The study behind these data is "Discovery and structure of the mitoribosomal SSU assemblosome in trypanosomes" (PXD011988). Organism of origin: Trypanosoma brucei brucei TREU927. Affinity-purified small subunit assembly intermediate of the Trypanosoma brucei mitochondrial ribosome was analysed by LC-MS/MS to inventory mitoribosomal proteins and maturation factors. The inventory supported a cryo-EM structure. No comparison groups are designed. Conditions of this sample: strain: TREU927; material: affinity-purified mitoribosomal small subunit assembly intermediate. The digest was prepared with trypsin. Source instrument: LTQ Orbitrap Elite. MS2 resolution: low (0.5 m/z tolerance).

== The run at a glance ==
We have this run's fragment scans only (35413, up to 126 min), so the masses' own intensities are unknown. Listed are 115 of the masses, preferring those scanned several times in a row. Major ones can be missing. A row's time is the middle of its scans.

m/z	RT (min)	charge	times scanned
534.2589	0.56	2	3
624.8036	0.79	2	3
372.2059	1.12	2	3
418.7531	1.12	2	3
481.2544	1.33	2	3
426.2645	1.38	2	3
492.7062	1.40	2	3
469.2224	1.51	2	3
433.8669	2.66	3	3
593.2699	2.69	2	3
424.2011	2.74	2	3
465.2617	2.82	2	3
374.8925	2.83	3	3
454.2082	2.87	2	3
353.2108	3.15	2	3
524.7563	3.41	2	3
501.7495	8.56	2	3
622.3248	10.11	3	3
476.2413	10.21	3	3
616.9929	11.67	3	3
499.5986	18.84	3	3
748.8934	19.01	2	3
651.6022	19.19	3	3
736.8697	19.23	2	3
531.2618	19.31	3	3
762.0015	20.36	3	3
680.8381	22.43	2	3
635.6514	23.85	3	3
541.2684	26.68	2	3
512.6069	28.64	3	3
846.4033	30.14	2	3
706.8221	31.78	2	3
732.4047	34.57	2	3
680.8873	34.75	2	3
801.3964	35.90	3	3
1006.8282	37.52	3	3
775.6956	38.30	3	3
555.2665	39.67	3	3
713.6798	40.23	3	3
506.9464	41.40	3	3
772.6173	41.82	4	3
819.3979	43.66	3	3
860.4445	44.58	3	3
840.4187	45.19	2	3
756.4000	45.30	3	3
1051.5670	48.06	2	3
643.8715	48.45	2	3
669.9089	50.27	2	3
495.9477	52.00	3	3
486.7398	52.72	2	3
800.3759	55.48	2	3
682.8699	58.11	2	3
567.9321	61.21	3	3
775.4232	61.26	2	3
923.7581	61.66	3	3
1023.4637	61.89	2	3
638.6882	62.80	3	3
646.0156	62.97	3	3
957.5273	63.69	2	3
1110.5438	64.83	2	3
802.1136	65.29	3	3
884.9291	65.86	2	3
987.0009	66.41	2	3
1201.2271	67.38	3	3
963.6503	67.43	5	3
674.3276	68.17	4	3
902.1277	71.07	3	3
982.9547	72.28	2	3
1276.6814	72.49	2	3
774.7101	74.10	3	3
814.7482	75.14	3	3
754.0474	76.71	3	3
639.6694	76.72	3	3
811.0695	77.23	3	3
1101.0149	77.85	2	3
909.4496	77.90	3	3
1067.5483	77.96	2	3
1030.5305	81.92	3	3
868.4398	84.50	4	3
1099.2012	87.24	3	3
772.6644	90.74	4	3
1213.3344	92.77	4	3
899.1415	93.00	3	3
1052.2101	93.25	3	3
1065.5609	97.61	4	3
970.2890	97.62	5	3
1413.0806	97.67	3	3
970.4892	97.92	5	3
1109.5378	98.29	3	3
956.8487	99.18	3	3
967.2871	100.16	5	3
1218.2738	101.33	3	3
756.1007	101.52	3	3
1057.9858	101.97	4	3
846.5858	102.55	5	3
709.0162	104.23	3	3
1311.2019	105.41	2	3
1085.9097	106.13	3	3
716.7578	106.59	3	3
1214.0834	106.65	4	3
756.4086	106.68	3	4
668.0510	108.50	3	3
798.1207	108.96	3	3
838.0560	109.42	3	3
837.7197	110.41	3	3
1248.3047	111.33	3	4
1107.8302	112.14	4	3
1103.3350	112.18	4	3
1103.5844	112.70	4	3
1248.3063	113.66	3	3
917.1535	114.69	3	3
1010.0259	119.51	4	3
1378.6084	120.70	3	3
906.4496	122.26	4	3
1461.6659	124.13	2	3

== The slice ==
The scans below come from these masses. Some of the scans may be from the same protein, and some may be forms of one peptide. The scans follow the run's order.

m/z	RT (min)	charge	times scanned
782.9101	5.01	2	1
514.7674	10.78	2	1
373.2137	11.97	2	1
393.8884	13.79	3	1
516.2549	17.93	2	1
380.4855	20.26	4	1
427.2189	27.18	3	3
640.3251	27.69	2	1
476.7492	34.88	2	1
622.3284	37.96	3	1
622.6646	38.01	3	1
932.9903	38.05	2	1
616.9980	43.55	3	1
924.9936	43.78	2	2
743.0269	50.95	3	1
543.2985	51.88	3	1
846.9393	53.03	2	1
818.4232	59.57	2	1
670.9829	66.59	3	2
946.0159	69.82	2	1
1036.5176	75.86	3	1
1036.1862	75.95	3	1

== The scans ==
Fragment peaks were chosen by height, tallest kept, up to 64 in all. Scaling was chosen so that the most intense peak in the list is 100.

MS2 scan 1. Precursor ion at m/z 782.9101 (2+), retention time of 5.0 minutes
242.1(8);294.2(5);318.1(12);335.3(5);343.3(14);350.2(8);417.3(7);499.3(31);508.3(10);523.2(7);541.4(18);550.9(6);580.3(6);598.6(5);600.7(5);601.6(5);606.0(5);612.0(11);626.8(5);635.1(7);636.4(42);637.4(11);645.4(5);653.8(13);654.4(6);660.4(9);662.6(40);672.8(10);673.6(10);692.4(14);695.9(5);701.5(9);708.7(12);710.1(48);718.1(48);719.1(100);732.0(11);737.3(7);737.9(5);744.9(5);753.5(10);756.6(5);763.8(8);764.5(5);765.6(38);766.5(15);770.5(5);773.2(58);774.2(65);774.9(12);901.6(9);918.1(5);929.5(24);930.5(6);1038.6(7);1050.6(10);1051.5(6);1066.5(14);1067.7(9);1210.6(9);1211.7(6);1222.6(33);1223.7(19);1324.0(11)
Best hit: LQLC[Carbamidomethyl]NYHHRPVK
Estimated probability: 0.99
Labelled peaks: 343.3 (y3 +PVK) | 499.3 (y4 +R) | 636.4 (y5 +H) | 1050.6 (y8 +NYH) | 1210.6 (y9 +C[Carbamidomethyl]) | 606.0 (y9++) | 662.6 (y10++ +L) | 242.1 (b2 +LQ) | 929.5 (b7) | 1066.5 (b8 +H) | 1222.6 (b9 +R) | 612.0 (b9++) | 660.4 (b10++ +P) | 710.1 (b11++ +V) | 756.6 (y6-NH3) | 1038.6 (a8) | 774.2 (precursor-H2O++) | 637.4 (y5 isotope) | 930.5 (b7 isotope) | 1051.5 (y8 isotope) | 1067.7 (b8 isotope) | 1211.7 (y9 isotope) | 1223.7 (b9 isotope)

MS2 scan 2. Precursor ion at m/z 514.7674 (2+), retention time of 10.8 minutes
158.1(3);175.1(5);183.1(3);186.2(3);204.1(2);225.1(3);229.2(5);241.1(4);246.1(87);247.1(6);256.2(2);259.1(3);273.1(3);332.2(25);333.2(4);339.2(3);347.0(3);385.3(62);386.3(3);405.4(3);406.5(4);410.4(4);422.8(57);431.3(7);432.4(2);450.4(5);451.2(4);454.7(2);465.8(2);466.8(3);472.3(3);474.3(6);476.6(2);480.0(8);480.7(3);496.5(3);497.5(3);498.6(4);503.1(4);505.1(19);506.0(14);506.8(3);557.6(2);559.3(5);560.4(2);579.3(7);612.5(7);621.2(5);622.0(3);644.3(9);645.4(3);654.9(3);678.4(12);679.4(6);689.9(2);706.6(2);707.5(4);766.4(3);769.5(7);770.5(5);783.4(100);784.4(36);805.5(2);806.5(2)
Best hit: RVEPWDAR
Estimated probability: 0.90
Labelled peaks: 175.1 (y1 +R) | 246.1 (y2 +A) | 644.3 (y5 +PWD) | 256.2 (b2 +RV) | 385.3 (b3 +E) | 783.4 (b6 +PWD) | 158.1 (y1-NH3) | 766.4 (b6-NH3) | 386.3 (b3 isotope) | 645.4 (y5 isotope) | 784.4 (b6 isotope)

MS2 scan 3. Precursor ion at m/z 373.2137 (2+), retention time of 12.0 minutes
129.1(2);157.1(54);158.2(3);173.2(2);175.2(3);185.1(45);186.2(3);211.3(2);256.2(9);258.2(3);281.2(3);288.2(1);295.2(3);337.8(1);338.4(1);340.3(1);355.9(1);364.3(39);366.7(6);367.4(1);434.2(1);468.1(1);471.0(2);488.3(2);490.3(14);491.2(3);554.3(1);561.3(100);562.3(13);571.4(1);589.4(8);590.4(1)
Best hit: ALADSLR
Estimated probability: 0.85
Labelled peaks: 175.2 (y1 +R) | 490.3 (y4 +DSL) | 561.3 (y5 +A) | 281.2 (y5++) | 185.1 (b2 +AL) | 256.2 (b3 +A) | 157.1 (a2 or y1-H2O) | 364.3 (precursor-H2O++) | 491.2 (y4 isotope) | 562.3 (y5 isotope)

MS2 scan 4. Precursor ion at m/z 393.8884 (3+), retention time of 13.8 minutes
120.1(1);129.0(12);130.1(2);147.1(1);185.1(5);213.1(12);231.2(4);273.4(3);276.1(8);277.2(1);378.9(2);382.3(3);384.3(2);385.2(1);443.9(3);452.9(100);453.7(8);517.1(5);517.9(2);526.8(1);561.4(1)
Best hit: FKPFDRIEK
Estimated probability: 0.99
Labelled peaks: 273.4 (y4++) | 129.0 (y1-H2O) | 452.9 (y7++ or b7++)

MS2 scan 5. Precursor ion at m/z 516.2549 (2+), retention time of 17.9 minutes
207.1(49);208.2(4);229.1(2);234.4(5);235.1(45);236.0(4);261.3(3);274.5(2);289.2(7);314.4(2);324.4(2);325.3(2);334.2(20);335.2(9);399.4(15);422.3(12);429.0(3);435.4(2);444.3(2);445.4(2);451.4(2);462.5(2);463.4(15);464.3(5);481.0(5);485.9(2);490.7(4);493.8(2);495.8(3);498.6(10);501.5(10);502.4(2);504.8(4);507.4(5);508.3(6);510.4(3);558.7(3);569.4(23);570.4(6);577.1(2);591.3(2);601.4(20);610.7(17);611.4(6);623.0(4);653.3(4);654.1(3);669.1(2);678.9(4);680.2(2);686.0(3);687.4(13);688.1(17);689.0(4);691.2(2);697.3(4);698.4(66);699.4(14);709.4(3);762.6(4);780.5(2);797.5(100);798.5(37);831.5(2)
Best hit: AYVEFSTSK
Estimated probability: 0.99
Labelled peaks: 335.2 (y3 +TSK) | 422.3 (y4 +S) | 569.4 (y5 +F) | 698.4 (y6 +E) | 797.5 (y7 +V) | 399.4 (y7++) | 235.1 (b2 +AY) | 334.2 (b3 +V) | 463.4 (b4 +E) | 207.1 (a2) | 464.3 (b4 isotope) | 570.4 (y5 isotope) | 699.4 (y6 isotope)

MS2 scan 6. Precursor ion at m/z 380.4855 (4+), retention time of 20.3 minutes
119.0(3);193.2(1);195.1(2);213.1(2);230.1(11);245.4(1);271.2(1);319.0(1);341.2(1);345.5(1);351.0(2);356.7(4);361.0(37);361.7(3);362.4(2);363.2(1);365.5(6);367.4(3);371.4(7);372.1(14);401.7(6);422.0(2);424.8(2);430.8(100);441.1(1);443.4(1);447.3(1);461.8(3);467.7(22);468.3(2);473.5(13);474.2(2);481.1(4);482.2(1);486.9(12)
Best hit: no reliable match

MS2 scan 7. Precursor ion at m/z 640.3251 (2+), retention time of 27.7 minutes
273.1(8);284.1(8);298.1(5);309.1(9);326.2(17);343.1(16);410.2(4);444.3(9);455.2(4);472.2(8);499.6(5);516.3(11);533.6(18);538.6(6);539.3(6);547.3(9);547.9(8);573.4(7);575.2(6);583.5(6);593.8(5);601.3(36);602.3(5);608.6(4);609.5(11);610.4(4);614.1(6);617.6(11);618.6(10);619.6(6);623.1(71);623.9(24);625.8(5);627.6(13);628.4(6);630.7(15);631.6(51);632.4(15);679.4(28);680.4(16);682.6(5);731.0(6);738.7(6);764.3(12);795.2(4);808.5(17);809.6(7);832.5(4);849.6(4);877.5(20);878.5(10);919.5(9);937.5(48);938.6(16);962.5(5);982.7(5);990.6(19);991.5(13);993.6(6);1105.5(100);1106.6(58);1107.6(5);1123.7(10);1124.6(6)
Best hit: WREEYLLDR
Estimated probability: 0.99
Labelled peaks: 516.3 (y4) | 679.4 (y5 +Y) | 808.5 (y6 +E) | 937.5 (y7 +E) | 547.3 (y8++ +R) | 343.1 (b2 +WR) | 472.2 (b3 +E) | 601.3 (b4 +E) | 764.3 (b5 +Y) | 877.5 (b6 +L) | 990.6 (b7 +L) | 1105.5 (b8 +D) | 273.1 (y2-NH3) | 919.5 (y7-H2O) | 326.2 (b2-NH3) | 455.2 (b3-NH3) | 444.3 (a3) | 962.5 (a7) | 631.6 (precursor-H2O++) | 602.3 (b4 isotope) | 680.4 (y5 isotope) | 809.6 (y6 isotope) | 878.5 (b6 isotope) | 938.6 (y7 isotope) | 991.5 (b7 isotope) | 1106.6 (b8 isotope)

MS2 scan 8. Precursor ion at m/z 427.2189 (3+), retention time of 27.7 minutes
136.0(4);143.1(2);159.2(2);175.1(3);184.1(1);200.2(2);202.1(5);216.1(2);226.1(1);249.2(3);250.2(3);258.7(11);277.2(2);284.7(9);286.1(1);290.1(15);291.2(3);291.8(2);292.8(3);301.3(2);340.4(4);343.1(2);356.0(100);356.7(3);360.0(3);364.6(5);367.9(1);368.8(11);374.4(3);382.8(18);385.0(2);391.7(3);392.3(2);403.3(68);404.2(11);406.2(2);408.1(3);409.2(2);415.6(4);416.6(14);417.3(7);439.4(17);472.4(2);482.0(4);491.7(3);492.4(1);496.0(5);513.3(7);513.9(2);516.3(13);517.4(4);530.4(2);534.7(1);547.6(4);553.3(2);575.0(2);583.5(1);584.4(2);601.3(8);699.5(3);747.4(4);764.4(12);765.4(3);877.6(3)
The same neutral mass as scan 7, at another charge and at about the same time. Recurring here: scan 7's b4, b5 and y4.
Best hit: WREEYLLDR
Estimated probability: 0.99
Labelled peaks: 175.1 (y1 +R) | 290.1 (y2 +D) | 403.3 (y3 +L) | 516.3 (y4 +L) | 258.7 (y4++) | 340.4 (y5++ +Y) | 601.3 (b4) | 301.3 (b4++) | 764.4 (b5 +Y) | 382.8 (b5++) | 439.4 (b6++ +L) | 496.0 (b7++ +L) | 136.0 (immonium Y) | 404.2 (y3 isotope) | 517.4 (y4 isotope) | 765.4 (b5 isotope)

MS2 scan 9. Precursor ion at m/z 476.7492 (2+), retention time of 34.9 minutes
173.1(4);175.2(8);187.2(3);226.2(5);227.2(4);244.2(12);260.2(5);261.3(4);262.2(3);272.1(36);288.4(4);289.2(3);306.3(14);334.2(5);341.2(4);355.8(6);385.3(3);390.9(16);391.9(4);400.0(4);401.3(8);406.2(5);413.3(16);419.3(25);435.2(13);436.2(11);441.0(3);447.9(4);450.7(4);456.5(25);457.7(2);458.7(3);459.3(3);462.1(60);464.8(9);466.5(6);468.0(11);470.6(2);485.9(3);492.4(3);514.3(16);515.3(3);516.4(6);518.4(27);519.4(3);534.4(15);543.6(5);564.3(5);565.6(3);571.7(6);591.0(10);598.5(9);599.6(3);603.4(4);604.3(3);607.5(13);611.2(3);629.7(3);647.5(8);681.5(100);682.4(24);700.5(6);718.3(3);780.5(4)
Best hit: DGVYVLMR
Estimated probability: 0.99
Labelled peaks: 175.2 (y1 +R) | 306.3 (y2 +M) | 419.3 (y3 +L) | 518.4 (y4 +V) | 681.5 (y5 +Y) | 780.5 (y6 +V) | 390.9 (y6++) | 173.1 (b2 +DG) | 272.1 (b3 +V) | 435.2 (b4 +Y) | 534.4 (b5 +V) | 647.5 (b6 +L) | 401.3 (y3-H2O) | 244.2 (a3) | 468.0 (precursor-H2O++) | 519.4 (y4 isotope) | 682.4 (y5 isotope)

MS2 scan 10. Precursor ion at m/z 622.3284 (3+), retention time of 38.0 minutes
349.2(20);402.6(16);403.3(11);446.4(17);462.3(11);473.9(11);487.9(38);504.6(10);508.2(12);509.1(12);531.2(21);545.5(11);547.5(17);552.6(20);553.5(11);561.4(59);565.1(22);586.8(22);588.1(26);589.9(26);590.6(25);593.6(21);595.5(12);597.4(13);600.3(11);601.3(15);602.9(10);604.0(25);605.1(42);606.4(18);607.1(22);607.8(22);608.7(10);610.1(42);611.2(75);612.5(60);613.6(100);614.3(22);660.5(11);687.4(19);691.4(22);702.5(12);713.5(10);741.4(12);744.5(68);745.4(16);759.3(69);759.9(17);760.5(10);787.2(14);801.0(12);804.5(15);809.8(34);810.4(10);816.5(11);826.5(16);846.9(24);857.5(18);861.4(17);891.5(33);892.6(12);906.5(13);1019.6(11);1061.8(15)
Best hit: RLFC[Carbamidomethyl]NIGLM[Oxidation]GPQITTK
Estimated probability: 0.99
Labelled peaks: 349.2 (y3 +TTK) | 462.3 (y4 +I) | 687.4 (y6 +PQ) | 744.5 (y7 +G) | 891.5 (y8 +M[Oxidation]) | 446.4 (y8++) | 588.1 (y11++ +IGL) | 691.4 (b5) | 804.5 (b6 +I) | 861.4 (b7 +G) | 487.9 (b8++ +L) | 561.4 (b9++ +M[Oxidation]) | 589.9 (b10++ +G) | 702.5 (b12++ +PQ) | 759.3 (b13++ +I) | 809.8 (b14++ +T) | 745.4 (y7 isotope) | 892.6 (y8 isotope)

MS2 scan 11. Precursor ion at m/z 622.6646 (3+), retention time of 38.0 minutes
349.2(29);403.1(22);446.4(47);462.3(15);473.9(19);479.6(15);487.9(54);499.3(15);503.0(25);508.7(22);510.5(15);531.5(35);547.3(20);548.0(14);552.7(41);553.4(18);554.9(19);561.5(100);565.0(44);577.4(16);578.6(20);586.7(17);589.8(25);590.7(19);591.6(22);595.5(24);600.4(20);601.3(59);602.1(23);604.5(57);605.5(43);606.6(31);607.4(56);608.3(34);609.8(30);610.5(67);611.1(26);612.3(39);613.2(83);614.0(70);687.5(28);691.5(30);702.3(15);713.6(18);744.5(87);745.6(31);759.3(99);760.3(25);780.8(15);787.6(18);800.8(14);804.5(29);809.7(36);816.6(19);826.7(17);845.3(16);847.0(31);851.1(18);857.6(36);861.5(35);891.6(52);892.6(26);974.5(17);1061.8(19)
Best hit: RLFC[Carbamidomethyl]NIGLM[Oxidation]GPQITTK with an M+1 precursor
Estimated probability: 0.99
Labelled peaks: 349.2 (y3 +TTK) | 462.3 (y4 +I) | 687.5 (y6 +PQ) | 744.5 (y7 +G) | 891.6 (y8 +M[Oxidation]) | 446.4 (y8++) | 503.0 (y9++ +L) | 1061.8 (y10 +G) | 531.5 (y10++) | 577.4 (b4) | 691.5 (b5 +N) | 804.5 (b6 +I) | 861.5 (b7 +G) | 974.5 (b8 +L) | 487.9 (b8++) | 561.5 (b9++ +M[Oxidation]) | 589.8 (b10++ +G) | 702.3 (b12++ +PQ) | 759.3 (b13++ +I) | 809.7 (b14++ +T) | 851.1 (b15-H2O++) | 745.6 (y7 isotope) | 892.6 (y8 isotope)

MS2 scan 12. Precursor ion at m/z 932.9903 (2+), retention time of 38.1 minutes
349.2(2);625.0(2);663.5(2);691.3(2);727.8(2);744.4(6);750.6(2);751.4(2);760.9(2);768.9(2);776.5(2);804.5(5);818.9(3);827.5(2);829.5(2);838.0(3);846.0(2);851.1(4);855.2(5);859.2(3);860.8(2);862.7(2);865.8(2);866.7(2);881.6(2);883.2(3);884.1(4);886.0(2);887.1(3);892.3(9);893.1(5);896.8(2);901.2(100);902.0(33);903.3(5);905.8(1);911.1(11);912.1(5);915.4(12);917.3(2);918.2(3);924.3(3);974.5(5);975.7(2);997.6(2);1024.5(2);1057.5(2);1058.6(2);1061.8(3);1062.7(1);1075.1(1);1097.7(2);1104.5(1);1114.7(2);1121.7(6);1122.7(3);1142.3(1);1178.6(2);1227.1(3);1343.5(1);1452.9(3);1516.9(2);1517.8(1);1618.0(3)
Best hit: RLFC[Carbamidomethyl]NIGLM[Oxidation]GPQITTK
Estimated probability: 0.90
Labelled peaks: 744.4 (y7) | 1061.8 (y10 +GLM[Oxidation]) | 855.2 (y15++) | 804.5 (b6) | 974.5 (b8 +GL) | 1121.7 (b9 +M[Oxidation]) | 1178.6 (b10 +G) | 1618.0 (b14) | 663.5 (a5) | 924.3 (precursor-H2O++) | 975.7 (b8 isotope) | 1062.7 (y10 isotope) | 1122.7 (b9 isotope)

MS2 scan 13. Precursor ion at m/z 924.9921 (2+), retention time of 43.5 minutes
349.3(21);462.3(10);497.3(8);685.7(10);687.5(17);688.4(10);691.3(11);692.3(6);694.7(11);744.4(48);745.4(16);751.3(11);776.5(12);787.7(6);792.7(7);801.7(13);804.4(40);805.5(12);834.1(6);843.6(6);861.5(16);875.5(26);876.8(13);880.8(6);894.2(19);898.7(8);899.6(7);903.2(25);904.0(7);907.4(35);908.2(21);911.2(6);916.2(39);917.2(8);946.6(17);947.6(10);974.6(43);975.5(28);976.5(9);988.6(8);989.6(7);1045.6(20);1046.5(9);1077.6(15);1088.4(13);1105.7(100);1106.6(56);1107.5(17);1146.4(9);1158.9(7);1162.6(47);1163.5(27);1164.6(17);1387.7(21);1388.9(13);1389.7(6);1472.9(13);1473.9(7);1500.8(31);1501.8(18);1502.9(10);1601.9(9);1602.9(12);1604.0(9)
Relative to scan 10, the neutral mass is about 15.99 Da lighter. Shared peaks include scan 10's b5, b6, b7, y3, y4, y6 and y7. Moved by the same mass, divided by the ion's charge: that scan's b14++ to 801.7, y8 to 875.5.
Best hit: RLFC[Carbamidomethyl]NIGLMGPQITTK
Estimated probability: 0.99
Labelled peaks: 349.3 (y3 +TTK) | 462.3 (y4 +I) | 687.5 (y6 +PQ) | 744.4 (y7 +G) | 875.5 (y8 +M) | 988.6 (y9 +L) | 1045.6 (y10 +G) | 1158.9 (y11 +I) | 691.3 (b5) | 804.4 (b6 +I) | 861.5 (b7 +G) | 974.6 (b8 +L) | 1105.7 (b9 +M) | 1162.6 (b10 +G) | 1387.7 (b12 +PQ) | 1500.8 (b13 +I) | 1601.9 (b14 +T) | 801.7 (b14++) | 776.5 (a6) | 946.6 (a8) | 1077.6 (a9) | 916.2 (precursor-H2O++) | 688.4 (y6 isotope) | 692.3 (b5 isotope) | 745.4 (y7 isotope) | 805.5 (b6 isotope) | 975.5 (b8 isotope) | 989.6 (y9 isotope) | 1046.5 (y10 isotope) | 1106.6 (b9 isotope) | 1163.5 (b10 isotope) | 1388.9 (b12 isotope) | 1501.8 (b13 isotope)

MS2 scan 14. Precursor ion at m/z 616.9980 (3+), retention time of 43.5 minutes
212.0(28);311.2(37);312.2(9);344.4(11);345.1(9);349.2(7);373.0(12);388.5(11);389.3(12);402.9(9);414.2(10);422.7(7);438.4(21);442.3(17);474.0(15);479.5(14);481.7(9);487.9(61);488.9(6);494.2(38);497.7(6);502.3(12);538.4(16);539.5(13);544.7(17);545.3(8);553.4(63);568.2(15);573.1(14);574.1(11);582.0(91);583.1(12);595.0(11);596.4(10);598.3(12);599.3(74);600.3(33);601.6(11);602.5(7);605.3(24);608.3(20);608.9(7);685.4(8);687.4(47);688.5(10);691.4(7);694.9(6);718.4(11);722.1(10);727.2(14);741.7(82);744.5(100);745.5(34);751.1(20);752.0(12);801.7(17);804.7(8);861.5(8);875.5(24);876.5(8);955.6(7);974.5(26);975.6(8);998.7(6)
The same neutral mass as scan 13, in a different charge state and at about the same time. Shared peaks include scan 13's b5, b7, b8, b14++, y3, y6, y7 and y8.
Best hit: RLFC[Carbamidomethyl]NIGLMGPQITTK
Estimated probability: 0.99
Labelled peaks: 349.2 (y3 +TTK) | 687.4 (y6 +PQI) | 344.4 (y6++) | 744.5 (y7 +G) | 373.0 (y7++) | 875.5 (y8 +M) | 438.4 (y8++) | 691.4 (b5) | 402.9 (b6++ +I) | 861.5 (b7 +G) | 974.5 (b8 +L) | 487.9 (b8++) | 553.4 (b9++ +M) | 582.0 (b10++ +G) | 694.9 (b12++ +PQ) | 751.1 (b13++ +I) | 801.7 (b14++ +T) | 685.4 (b12-H2O++) | 389.3 (a3) | 688.5 (y6 isotope) | 745.5 (y7 isotope) | 876.5 (y8 isotope) | 975.6 (b8 isotope)

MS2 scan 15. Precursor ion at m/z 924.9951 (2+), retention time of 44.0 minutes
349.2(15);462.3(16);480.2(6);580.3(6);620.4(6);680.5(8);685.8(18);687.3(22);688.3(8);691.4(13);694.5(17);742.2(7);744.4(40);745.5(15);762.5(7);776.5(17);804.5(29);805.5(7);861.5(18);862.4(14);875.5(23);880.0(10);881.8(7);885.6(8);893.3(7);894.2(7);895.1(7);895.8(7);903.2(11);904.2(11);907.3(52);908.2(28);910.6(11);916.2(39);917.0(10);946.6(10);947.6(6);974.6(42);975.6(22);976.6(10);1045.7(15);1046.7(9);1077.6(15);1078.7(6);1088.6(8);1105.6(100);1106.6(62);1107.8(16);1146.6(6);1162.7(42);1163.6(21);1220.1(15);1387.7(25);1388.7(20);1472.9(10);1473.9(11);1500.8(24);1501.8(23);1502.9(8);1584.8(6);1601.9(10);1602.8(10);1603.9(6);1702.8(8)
Same neutral mass as scan 14, in a different charge state and at about the same time. Shared peaks include scan 14's b5, b7, b8, b12++, y3, y6, y7 and y8.
Best hit: RLFC[Carbamidomethyl]NIGLMGPQITTK
Estimated probability: 0.99
Labelled peaks: 349.2 (y3 +TTK) | 462.3 (y4 +I) | 687.3 (y6 +PQ) | 744.4 (y7 +G) | 875.5 (y8 +M) | 1045.7 (y10 +GL) | 691.4 (b5) | 804.5 (b6 +I) | 861.5 (b7 +G) | 974.6 (b8 +L) | 1105.6 (b9 +M) | 1162.7 (b10 +G) | 1387.7 (b12 +PQ) | 694.5 (b12++) | 1500.8 (b13 +I) | 1601.9 (b14 +T) | 1702.8 (b15 +T) | 1088.6 (b9-NH3) | 1584.8 (b14-NH3) | 776.5 (a6) | 1077.6 (a9) | 916.2 (precursor-H2O++) | 688.3 (y6 isotope) | 745.5 (y7 isotope) | 805.5 (b6 isotope) | 975.6 (b8 isotope) | 1046.7 (y10 isotope) | 1106.6 (b9 isotope) | 1163.6 (b10 isotope) | 1388.7 (b12 isotope) | 1501.8 (b13 isotope) | 1602.8 (b14 isotope)

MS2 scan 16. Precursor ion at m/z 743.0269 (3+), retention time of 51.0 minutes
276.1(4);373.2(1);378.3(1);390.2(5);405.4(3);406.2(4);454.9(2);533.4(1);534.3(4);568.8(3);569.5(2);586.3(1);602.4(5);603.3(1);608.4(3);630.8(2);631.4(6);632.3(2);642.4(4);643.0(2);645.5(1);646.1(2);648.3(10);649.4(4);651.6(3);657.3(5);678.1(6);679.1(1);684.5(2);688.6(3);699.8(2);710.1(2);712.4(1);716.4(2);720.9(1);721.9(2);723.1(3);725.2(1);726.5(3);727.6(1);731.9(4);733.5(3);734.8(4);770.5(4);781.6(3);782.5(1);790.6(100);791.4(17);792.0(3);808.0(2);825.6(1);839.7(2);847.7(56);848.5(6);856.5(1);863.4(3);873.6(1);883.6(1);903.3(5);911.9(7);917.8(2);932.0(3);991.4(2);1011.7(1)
Best hit: not identified

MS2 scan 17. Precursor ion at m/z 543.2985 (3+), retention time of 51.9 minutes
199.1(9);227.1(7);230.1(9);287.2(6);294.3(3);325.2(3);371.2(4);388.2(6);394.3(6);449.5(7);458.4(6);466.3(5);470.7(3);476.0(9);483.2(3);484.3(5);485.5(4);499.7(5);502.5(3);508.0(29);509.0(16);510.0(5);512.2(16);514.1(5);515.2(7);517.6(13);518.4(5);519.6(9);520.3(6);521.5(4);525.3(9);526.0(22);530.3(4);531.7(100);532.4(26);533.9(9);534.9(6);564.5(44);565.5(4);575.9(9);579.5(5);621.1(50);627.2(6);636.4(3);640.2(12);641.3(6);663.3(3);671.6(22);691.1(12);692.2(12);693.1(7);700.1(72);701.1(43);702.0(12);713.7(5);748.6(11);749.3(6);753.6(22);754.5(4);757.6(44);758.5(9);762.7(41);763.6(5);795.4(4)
Best hit: no reliable match

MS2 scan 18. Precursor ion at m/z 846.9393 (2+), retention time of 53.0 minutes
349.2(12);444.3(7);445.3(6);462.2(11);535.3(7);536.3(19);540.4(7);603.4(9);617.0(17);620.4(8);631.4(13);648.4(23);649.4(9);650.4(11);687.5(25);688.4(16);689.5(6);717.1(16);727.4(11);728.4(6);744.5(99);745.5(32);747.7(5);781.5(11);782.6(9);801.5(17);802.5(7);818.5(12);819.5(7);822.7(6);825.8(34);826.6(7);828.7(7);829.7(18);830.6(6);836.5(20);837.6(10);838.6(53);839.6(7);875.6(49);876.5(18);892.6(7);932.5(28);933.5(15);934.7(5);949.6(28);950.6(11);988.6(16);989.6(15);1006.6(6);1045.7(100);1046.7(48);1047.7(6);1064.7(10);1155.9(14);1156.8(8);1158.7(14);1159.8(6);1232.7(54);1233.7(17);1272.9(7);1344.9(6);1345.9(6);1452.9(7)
Against scan 13, this peptide measures about 156.11 Da lighter. Recurring here: that scan's y3, y4, y6, y7, y8, y9, y10 and y11. Shifted by that mass: scan 13's b5 to 535.3 (b4 here), b6 to 648.4 (b5 here), b8 to 818.5 (b7 here), b9 to 949.6 (b8 here), b10 to 1006.6 (b9 here).
Best hit: LFC[Carbamidomethyl]NIGLMGPQITTK
Estimated probability: 0.90
Labelled peaks: 349.2 (y3 +TTK) | 462.2 (y4 +I) | 687.5 (y6 +PQ) | 744.5 (y7 +G) | 875.6 (y8 +M) | 988.6 (y9 +L) | 1045.7 (y10 +G) | 1158.7 (y11 +I) | 1272.9 (y12 +N) | 717.1 (y13++ +C[Carbamidomethyl]) | 535.3 (b4) | 648.4 (b5 +I) | 818.5 (b7 +GL) | 949.6 (b8 +M) | 1006.6 (b9 +G) | 1344.9 (b12 +PQI) | 444.3 (y4-H2O) | 727.4 (y7-NH3) | 781.5 (y14-H2O++) | 631.4 (b5-NH3) | 801.5 (b7-NH3) | 932.5 (b8-NH3) | 620.4 (a5) | 649.4 (b5 isotope) | 728.4 (y7-NH3 isotope) | 745.5 (y7 isotope) | 802.5 (b7-NH3 isotope) | 819.5 (b7 isotope) | 876.5 (y8 isotope) | 933.5 (b8-NH3 isotope) | 950.6 (b8 isotope) | 1046.7 (y10 isotope) | 1159.8 (y11 isotope) | 1345.9 (b12 isotope)

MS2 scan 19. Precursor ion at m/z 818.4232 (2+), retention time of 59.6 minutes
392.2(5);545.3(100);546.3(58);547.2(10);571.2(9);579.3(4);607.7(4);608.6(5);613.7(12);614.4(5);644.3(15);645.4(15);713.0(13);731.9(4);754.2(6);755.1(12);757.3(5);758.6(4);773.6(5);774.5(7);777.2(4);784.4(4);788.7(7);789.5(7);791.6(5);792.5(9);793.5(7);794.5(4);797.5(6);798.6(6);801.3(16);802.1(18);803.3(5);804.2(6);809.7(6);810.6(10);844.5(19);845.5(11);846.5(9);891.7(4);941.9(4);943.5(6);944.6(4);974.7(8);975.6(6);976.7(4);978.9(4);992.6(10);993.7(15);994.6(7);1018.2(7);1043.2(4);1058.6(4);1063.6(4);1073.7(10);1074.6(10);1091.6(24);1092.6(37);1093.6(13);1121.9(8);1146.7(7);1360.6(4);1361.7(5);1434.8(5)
Best hit: YLDVSDVSLVPLC[Carbamidomethyl]R
Estimated probability: 0.99
Labelled peaks: 545.3 (y4) | 644.3 (y5 +V) | 757.3 (y6 +L) | 844.5 (y7 +S) | 943.5 (y8 +V) | 1058.6 (y9 +D) | 392.2 (b3 +YLD) | 792.5 (b7) | 992.6 (b9 +SL) | 1091.6 (b10 +V) | 774.5 (b7-H2O) | 1073.7 (b10-H2O) | 1063.6 (a10) | 845.5 (y7 isotope) | 944.6 (y8 isotope)

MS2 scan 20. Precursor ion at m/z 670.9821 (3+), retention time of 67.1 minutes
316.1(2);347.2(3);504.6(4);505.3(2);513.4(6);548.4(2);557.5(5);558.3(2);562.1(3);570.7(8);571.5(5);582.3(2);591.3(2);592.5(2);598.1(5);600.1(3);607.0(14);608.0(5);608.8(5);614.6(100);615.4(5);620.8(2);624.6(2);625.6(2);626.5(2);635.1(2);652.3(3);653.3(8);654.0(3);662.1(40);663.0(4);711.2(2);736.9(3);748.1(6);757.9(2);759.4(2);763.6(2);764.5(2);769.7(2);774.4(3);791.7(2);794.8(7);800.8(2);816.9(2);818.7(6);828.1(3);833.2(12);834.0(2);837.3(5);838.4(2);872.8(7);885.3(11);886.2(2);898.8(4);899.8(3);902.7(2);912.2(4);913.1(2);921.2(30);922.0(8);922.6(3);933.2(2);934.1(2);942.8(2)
Best hit: no peptide assigned

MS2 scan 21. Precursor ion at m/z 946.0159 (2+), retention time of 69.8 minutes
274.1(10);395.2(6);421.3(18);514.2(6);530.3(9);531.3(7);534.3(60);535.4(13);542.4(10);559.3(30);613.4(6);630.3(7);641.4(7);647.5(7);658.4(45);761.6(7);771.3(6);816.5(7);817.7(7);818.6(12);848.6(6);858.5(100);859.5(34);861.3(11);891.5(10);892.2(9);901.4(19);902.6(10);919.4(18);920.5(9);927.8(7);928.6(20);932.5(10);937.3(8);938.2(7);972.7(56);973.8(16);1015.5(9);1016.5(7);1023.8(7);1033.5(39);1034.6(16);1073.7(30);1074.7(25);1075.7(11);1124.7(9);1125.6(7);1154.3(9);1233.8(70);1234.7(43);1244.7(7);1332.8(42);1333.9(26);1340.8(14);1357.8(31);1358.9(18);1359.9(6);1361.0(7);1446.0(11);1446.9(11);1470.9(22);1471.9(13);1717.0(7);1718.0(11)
Best hit: AVFQLVC[Carbamidomethyl]TNPNILFVR
Estimated probability: 0.99
Labelled peaks: 274.1 (y2 +VR) | 421.3 (y3 +F) | 534.3 (y4 +L) | 647.5 (y5 +I) | 761.6 (y6 +N) | 858.5 (y7 +P) | 972.7 (y8 +N) | 1073.7 (y9 +T) | 1233.8 (y10 +C[Carbamidomethyl]) | 1332.8 (y11 +V) | 1446.0 (y12 +L) | 861.3 (y14++ +FQ) | 559.3 (b5) | 658.4 (b6 +V) | 818.6 (b7 +C[Carbamidomethyl]) | 919.4 (b8 +T) | 1033.5 (b9 +N) | 1244.7 (b11 +PN) | 1357.8 (b12 +I) | 1470.9 (b13 +L) | 1717.0 (b15 +FV) | 542.4 (b5-NH3) | 641.4 (b6-NH3) | 901.4 (b8-H2O) | 1015.5 (b9-H2O) | 1340.8 (b12-NH3) | 891.5 (a8) | 937.3 (precursor-H2O++) | 535.4 (y4 isotope) | 859.5 (y7 isotope) | 920.5 (b8 isotope) | 973.8 (y8 isotope) | 1034.6 (b9 isotope) | 1074.7 (y9 isotope) | 1234.7 (y10 isotope) | 1333.9 (y11 isotope) | 1358.9 (b12 isotope) | 1446.9 (y12 isotope) | 1471.9 (b13 isotope)

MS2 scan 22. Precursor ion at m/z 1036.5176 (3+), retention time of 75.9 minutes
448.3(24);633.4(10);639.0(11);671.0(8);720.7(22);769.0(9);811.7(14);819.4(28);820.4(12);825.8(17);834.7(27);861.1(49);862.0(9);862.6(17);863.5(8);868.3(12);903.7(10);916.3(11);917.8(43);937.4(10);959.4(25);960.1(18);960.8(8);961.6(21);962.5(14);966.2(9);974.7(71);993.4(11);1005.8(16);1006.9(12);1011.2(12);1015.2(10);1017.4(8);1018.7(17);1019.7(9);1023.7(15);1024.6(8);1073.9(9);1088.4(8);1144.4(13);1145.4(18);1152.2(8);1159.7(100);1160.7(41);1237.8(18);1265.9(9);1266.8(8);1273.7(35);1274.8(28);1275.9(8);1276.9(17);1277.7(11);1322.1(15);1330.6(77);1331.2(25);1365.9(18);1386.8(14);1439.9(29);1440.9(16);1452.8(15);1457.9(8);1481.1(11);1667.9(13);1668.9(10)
Best hit: VPGQHGDGNVPAFYPIAINPGWWGQPFGK with an M+1 precursor
Estimated probability: 0.50
Other contenders: VPGQHGDGN[Deamidated]VPAFYPIAINPGWWGQPFGK [0.35]; VPGQ[Deamidated]HGDGNVPAFYPIAINPGWWGQPFGK [0.10]
Either deamidation, or the instrument picked a heavier isotope.
Labelled peaks (top candidate): 448.3 (y4) | 633.4 (y6 +GQ) | 819.4 (y7 +W) | 1005.8 (y8 +W) | 1159.7 (y10 +PG) | 1273.7 (y11 +N) | 1386.8 (y12 +I) | 1457.9 (y13 +A) | 1667.9 (y15 +PI) | 834.7 (y15++) | 916.3 (y16++ +Y) | 1073.9 (y19++ +PAF) | 862.6 (b9) | 961.6 (b10 +V) | 1276.9 (b13 +PAF) | 639.0 (b13++) | 720.7 (b14++ +Y) | 769.0 (b15++ +P) | 861.1 (b17++ +IA) | 917.8 (b18++ +I) | 974.7 (b19++ +N) | 1237.8 (b23++) | 1330.6 (b25++ +GQ) | 1481.1 (b28++ +PFG) | 1439.9 (b14 or y13-H2O) | 820.4 (y7 isotope) | 863.5 (b9 isotope) | 962.5 (b10 isotope) | 1006.9 (y8 isotope) | 1160.7 (y10 isotope) | 1274.8 (y11 isotope) | 1277.7 (b13 isotope) | 1668.9 (y15 isotope)

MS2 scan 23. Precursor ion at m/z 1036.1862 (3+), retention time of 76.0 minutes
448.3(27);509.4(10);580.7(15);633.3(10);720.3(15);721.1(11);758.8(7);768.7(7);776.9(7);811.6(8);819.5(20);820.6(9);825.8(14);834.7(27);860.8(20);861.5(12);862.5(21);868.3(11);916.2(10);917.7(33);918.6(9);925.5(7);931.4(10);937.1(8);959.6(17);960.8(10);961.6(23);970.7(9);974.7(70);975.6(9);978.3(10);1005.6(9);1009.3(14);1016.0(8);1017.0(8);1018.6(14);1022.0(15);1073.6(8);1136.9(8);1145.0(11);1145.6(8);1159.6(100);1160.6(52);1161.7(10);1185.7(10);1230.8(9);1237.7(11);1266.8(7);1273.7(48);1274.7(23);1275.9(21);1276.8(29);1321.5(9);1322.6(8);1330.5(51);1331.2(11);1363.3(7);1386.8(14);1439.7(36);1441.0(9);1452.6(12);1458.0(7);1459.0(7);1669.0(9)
Best hit: VPGQHGDGNVPAFYPIAINPGWWGQPFGK
Estimated probability: 0.99
Labelled peaks: 448.3 (y4) | 633.3 (y6 +GQ) | 819.5 (y7 +W) | 1005.6 (y8 +W) | 1159.6 (y10 +PG) | 580.7 (y10++) | 1273.7 (y11 +N) | 1386.8 (y12 +I) | 1458.0 (y13 +A) | 834.7 (y15++ +PI) | 916.2 (y16++ +Y) | 1073.6 (y19++ +PAF) | 1363.3 (y25++) | 862.5 (b9) | 961.6 (b10 +V) | 1276.8 (b13 +PAF) | 1439.7 (b14 +Y) | 825.8 (b16++ +PI) | 917.7 (b18++ +AI) | 974.7 (b19++ +N) | 1145.0 (b22++ +PGW) | 1237.7 (b23++ +W) | 1330.5 (b25++ +GQ) | 1452.6 (b27++ +PF) | 1321.5 (b25-H2O++) | 820.6 (y7 isotope) | 1160.6 (y10 isotope) | 1274.7 (y11 isotope) | 1459.0 (y13 isotope)

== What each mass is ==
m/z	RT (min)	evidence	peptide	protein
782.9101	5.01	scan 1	LQLC[Carbamidomethyl]NYHHRPVK	Uncharacterized protein (Q383G5)
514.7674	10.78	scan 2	RVEPWDAR	Uncharacterized protein (Q383G5)
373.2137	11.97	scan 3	ALADSLR	Uncharacterized protein (Q383G5)
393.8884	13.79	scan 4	FKPFDRIEK	Uncharacterized protein (Q383G5)
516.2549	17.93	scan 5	AYVEFSTSK	Uncharacterized protein (Q383G5)
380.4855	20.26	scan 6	no label	-
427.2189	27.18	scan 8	WREEYLLDR	Uncharacterized protein (Q383G5)
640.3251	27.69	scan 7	WREEYLLDR	Uncharacterized protein (Q383G5)
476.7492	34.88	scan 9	DGVYVLMR	Uncharacterized protein (Q383G5)
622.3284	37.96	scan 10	RLFC[Carbamidomethyl]NIGLM[Oxidation]GPQITTK	Uncharacterized protein (Q383G5)
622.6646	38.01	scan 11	RLFC[Carbamidomethyl]NIGLM[Oxidation]GPQITTK with an M+1 precursor	Uncharacterized protein (Q383G5)
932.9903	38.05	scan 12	RLFC[Carbamidomethyl]NIGLM[Oxidation]GPQITTK	Uncharacterized protein (Q383G5)
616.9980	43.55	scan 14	RLFC[Carbamidomethyl]NIGLMGPQITTK	Uncharacterized protein (Q383G5)
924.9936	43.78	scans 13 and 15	RLFC[Carbamidomethyl]NIGLMGPQITTK	Uncharacterized protein (Q383G5)
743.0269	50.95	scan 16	no label	-
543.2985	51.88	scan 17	no label	-
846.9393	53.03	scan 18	LFC[Carbamidomethyl]NIGLMGPQITTK	Uncharacterized protein (Q383G5)
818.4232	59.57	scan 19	YLDVSDVSLVPLC[Carbamidomethyl]R	Tb07.27E10.130
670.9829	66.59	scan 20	no label	-
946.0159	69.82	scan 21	AVFQLVC[Carbamidomethyl]TNPNILFVR	Tb07.27E10.130
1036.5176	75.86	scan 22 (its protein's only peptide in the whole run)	VPGQHGDGNVPAFYPIAINPGWWGQPFGK with an M+1 precursor (uncertain)	Uncharacterized protein (Q386U3) (rests on one peptide)
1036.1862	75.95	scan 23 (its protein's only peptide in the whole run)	VPGQHGDGNVPAFYPIAINPGWWGQPFGK	Uncharacterized protein (Q386U3) (rests on one peptide)

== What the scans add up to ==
- Scans 1, 2, 3, 4, 5, 7, 8, 9, 10, 11, 12, 13, 14, 15 and 18: 9 peptides of Uncharacterized protein (Tb11.01.2920, Q383G5). These scans cover residues 49-57, 60-100 and 107-134 of its 169 residues.
- Scans 19 and 21: 2 peptides of C3H1-type domain-containing protein (Tb07.27E10.130, Q57ZJ1). These scans cover residues 122-135 and 160-175 of its 395 residues.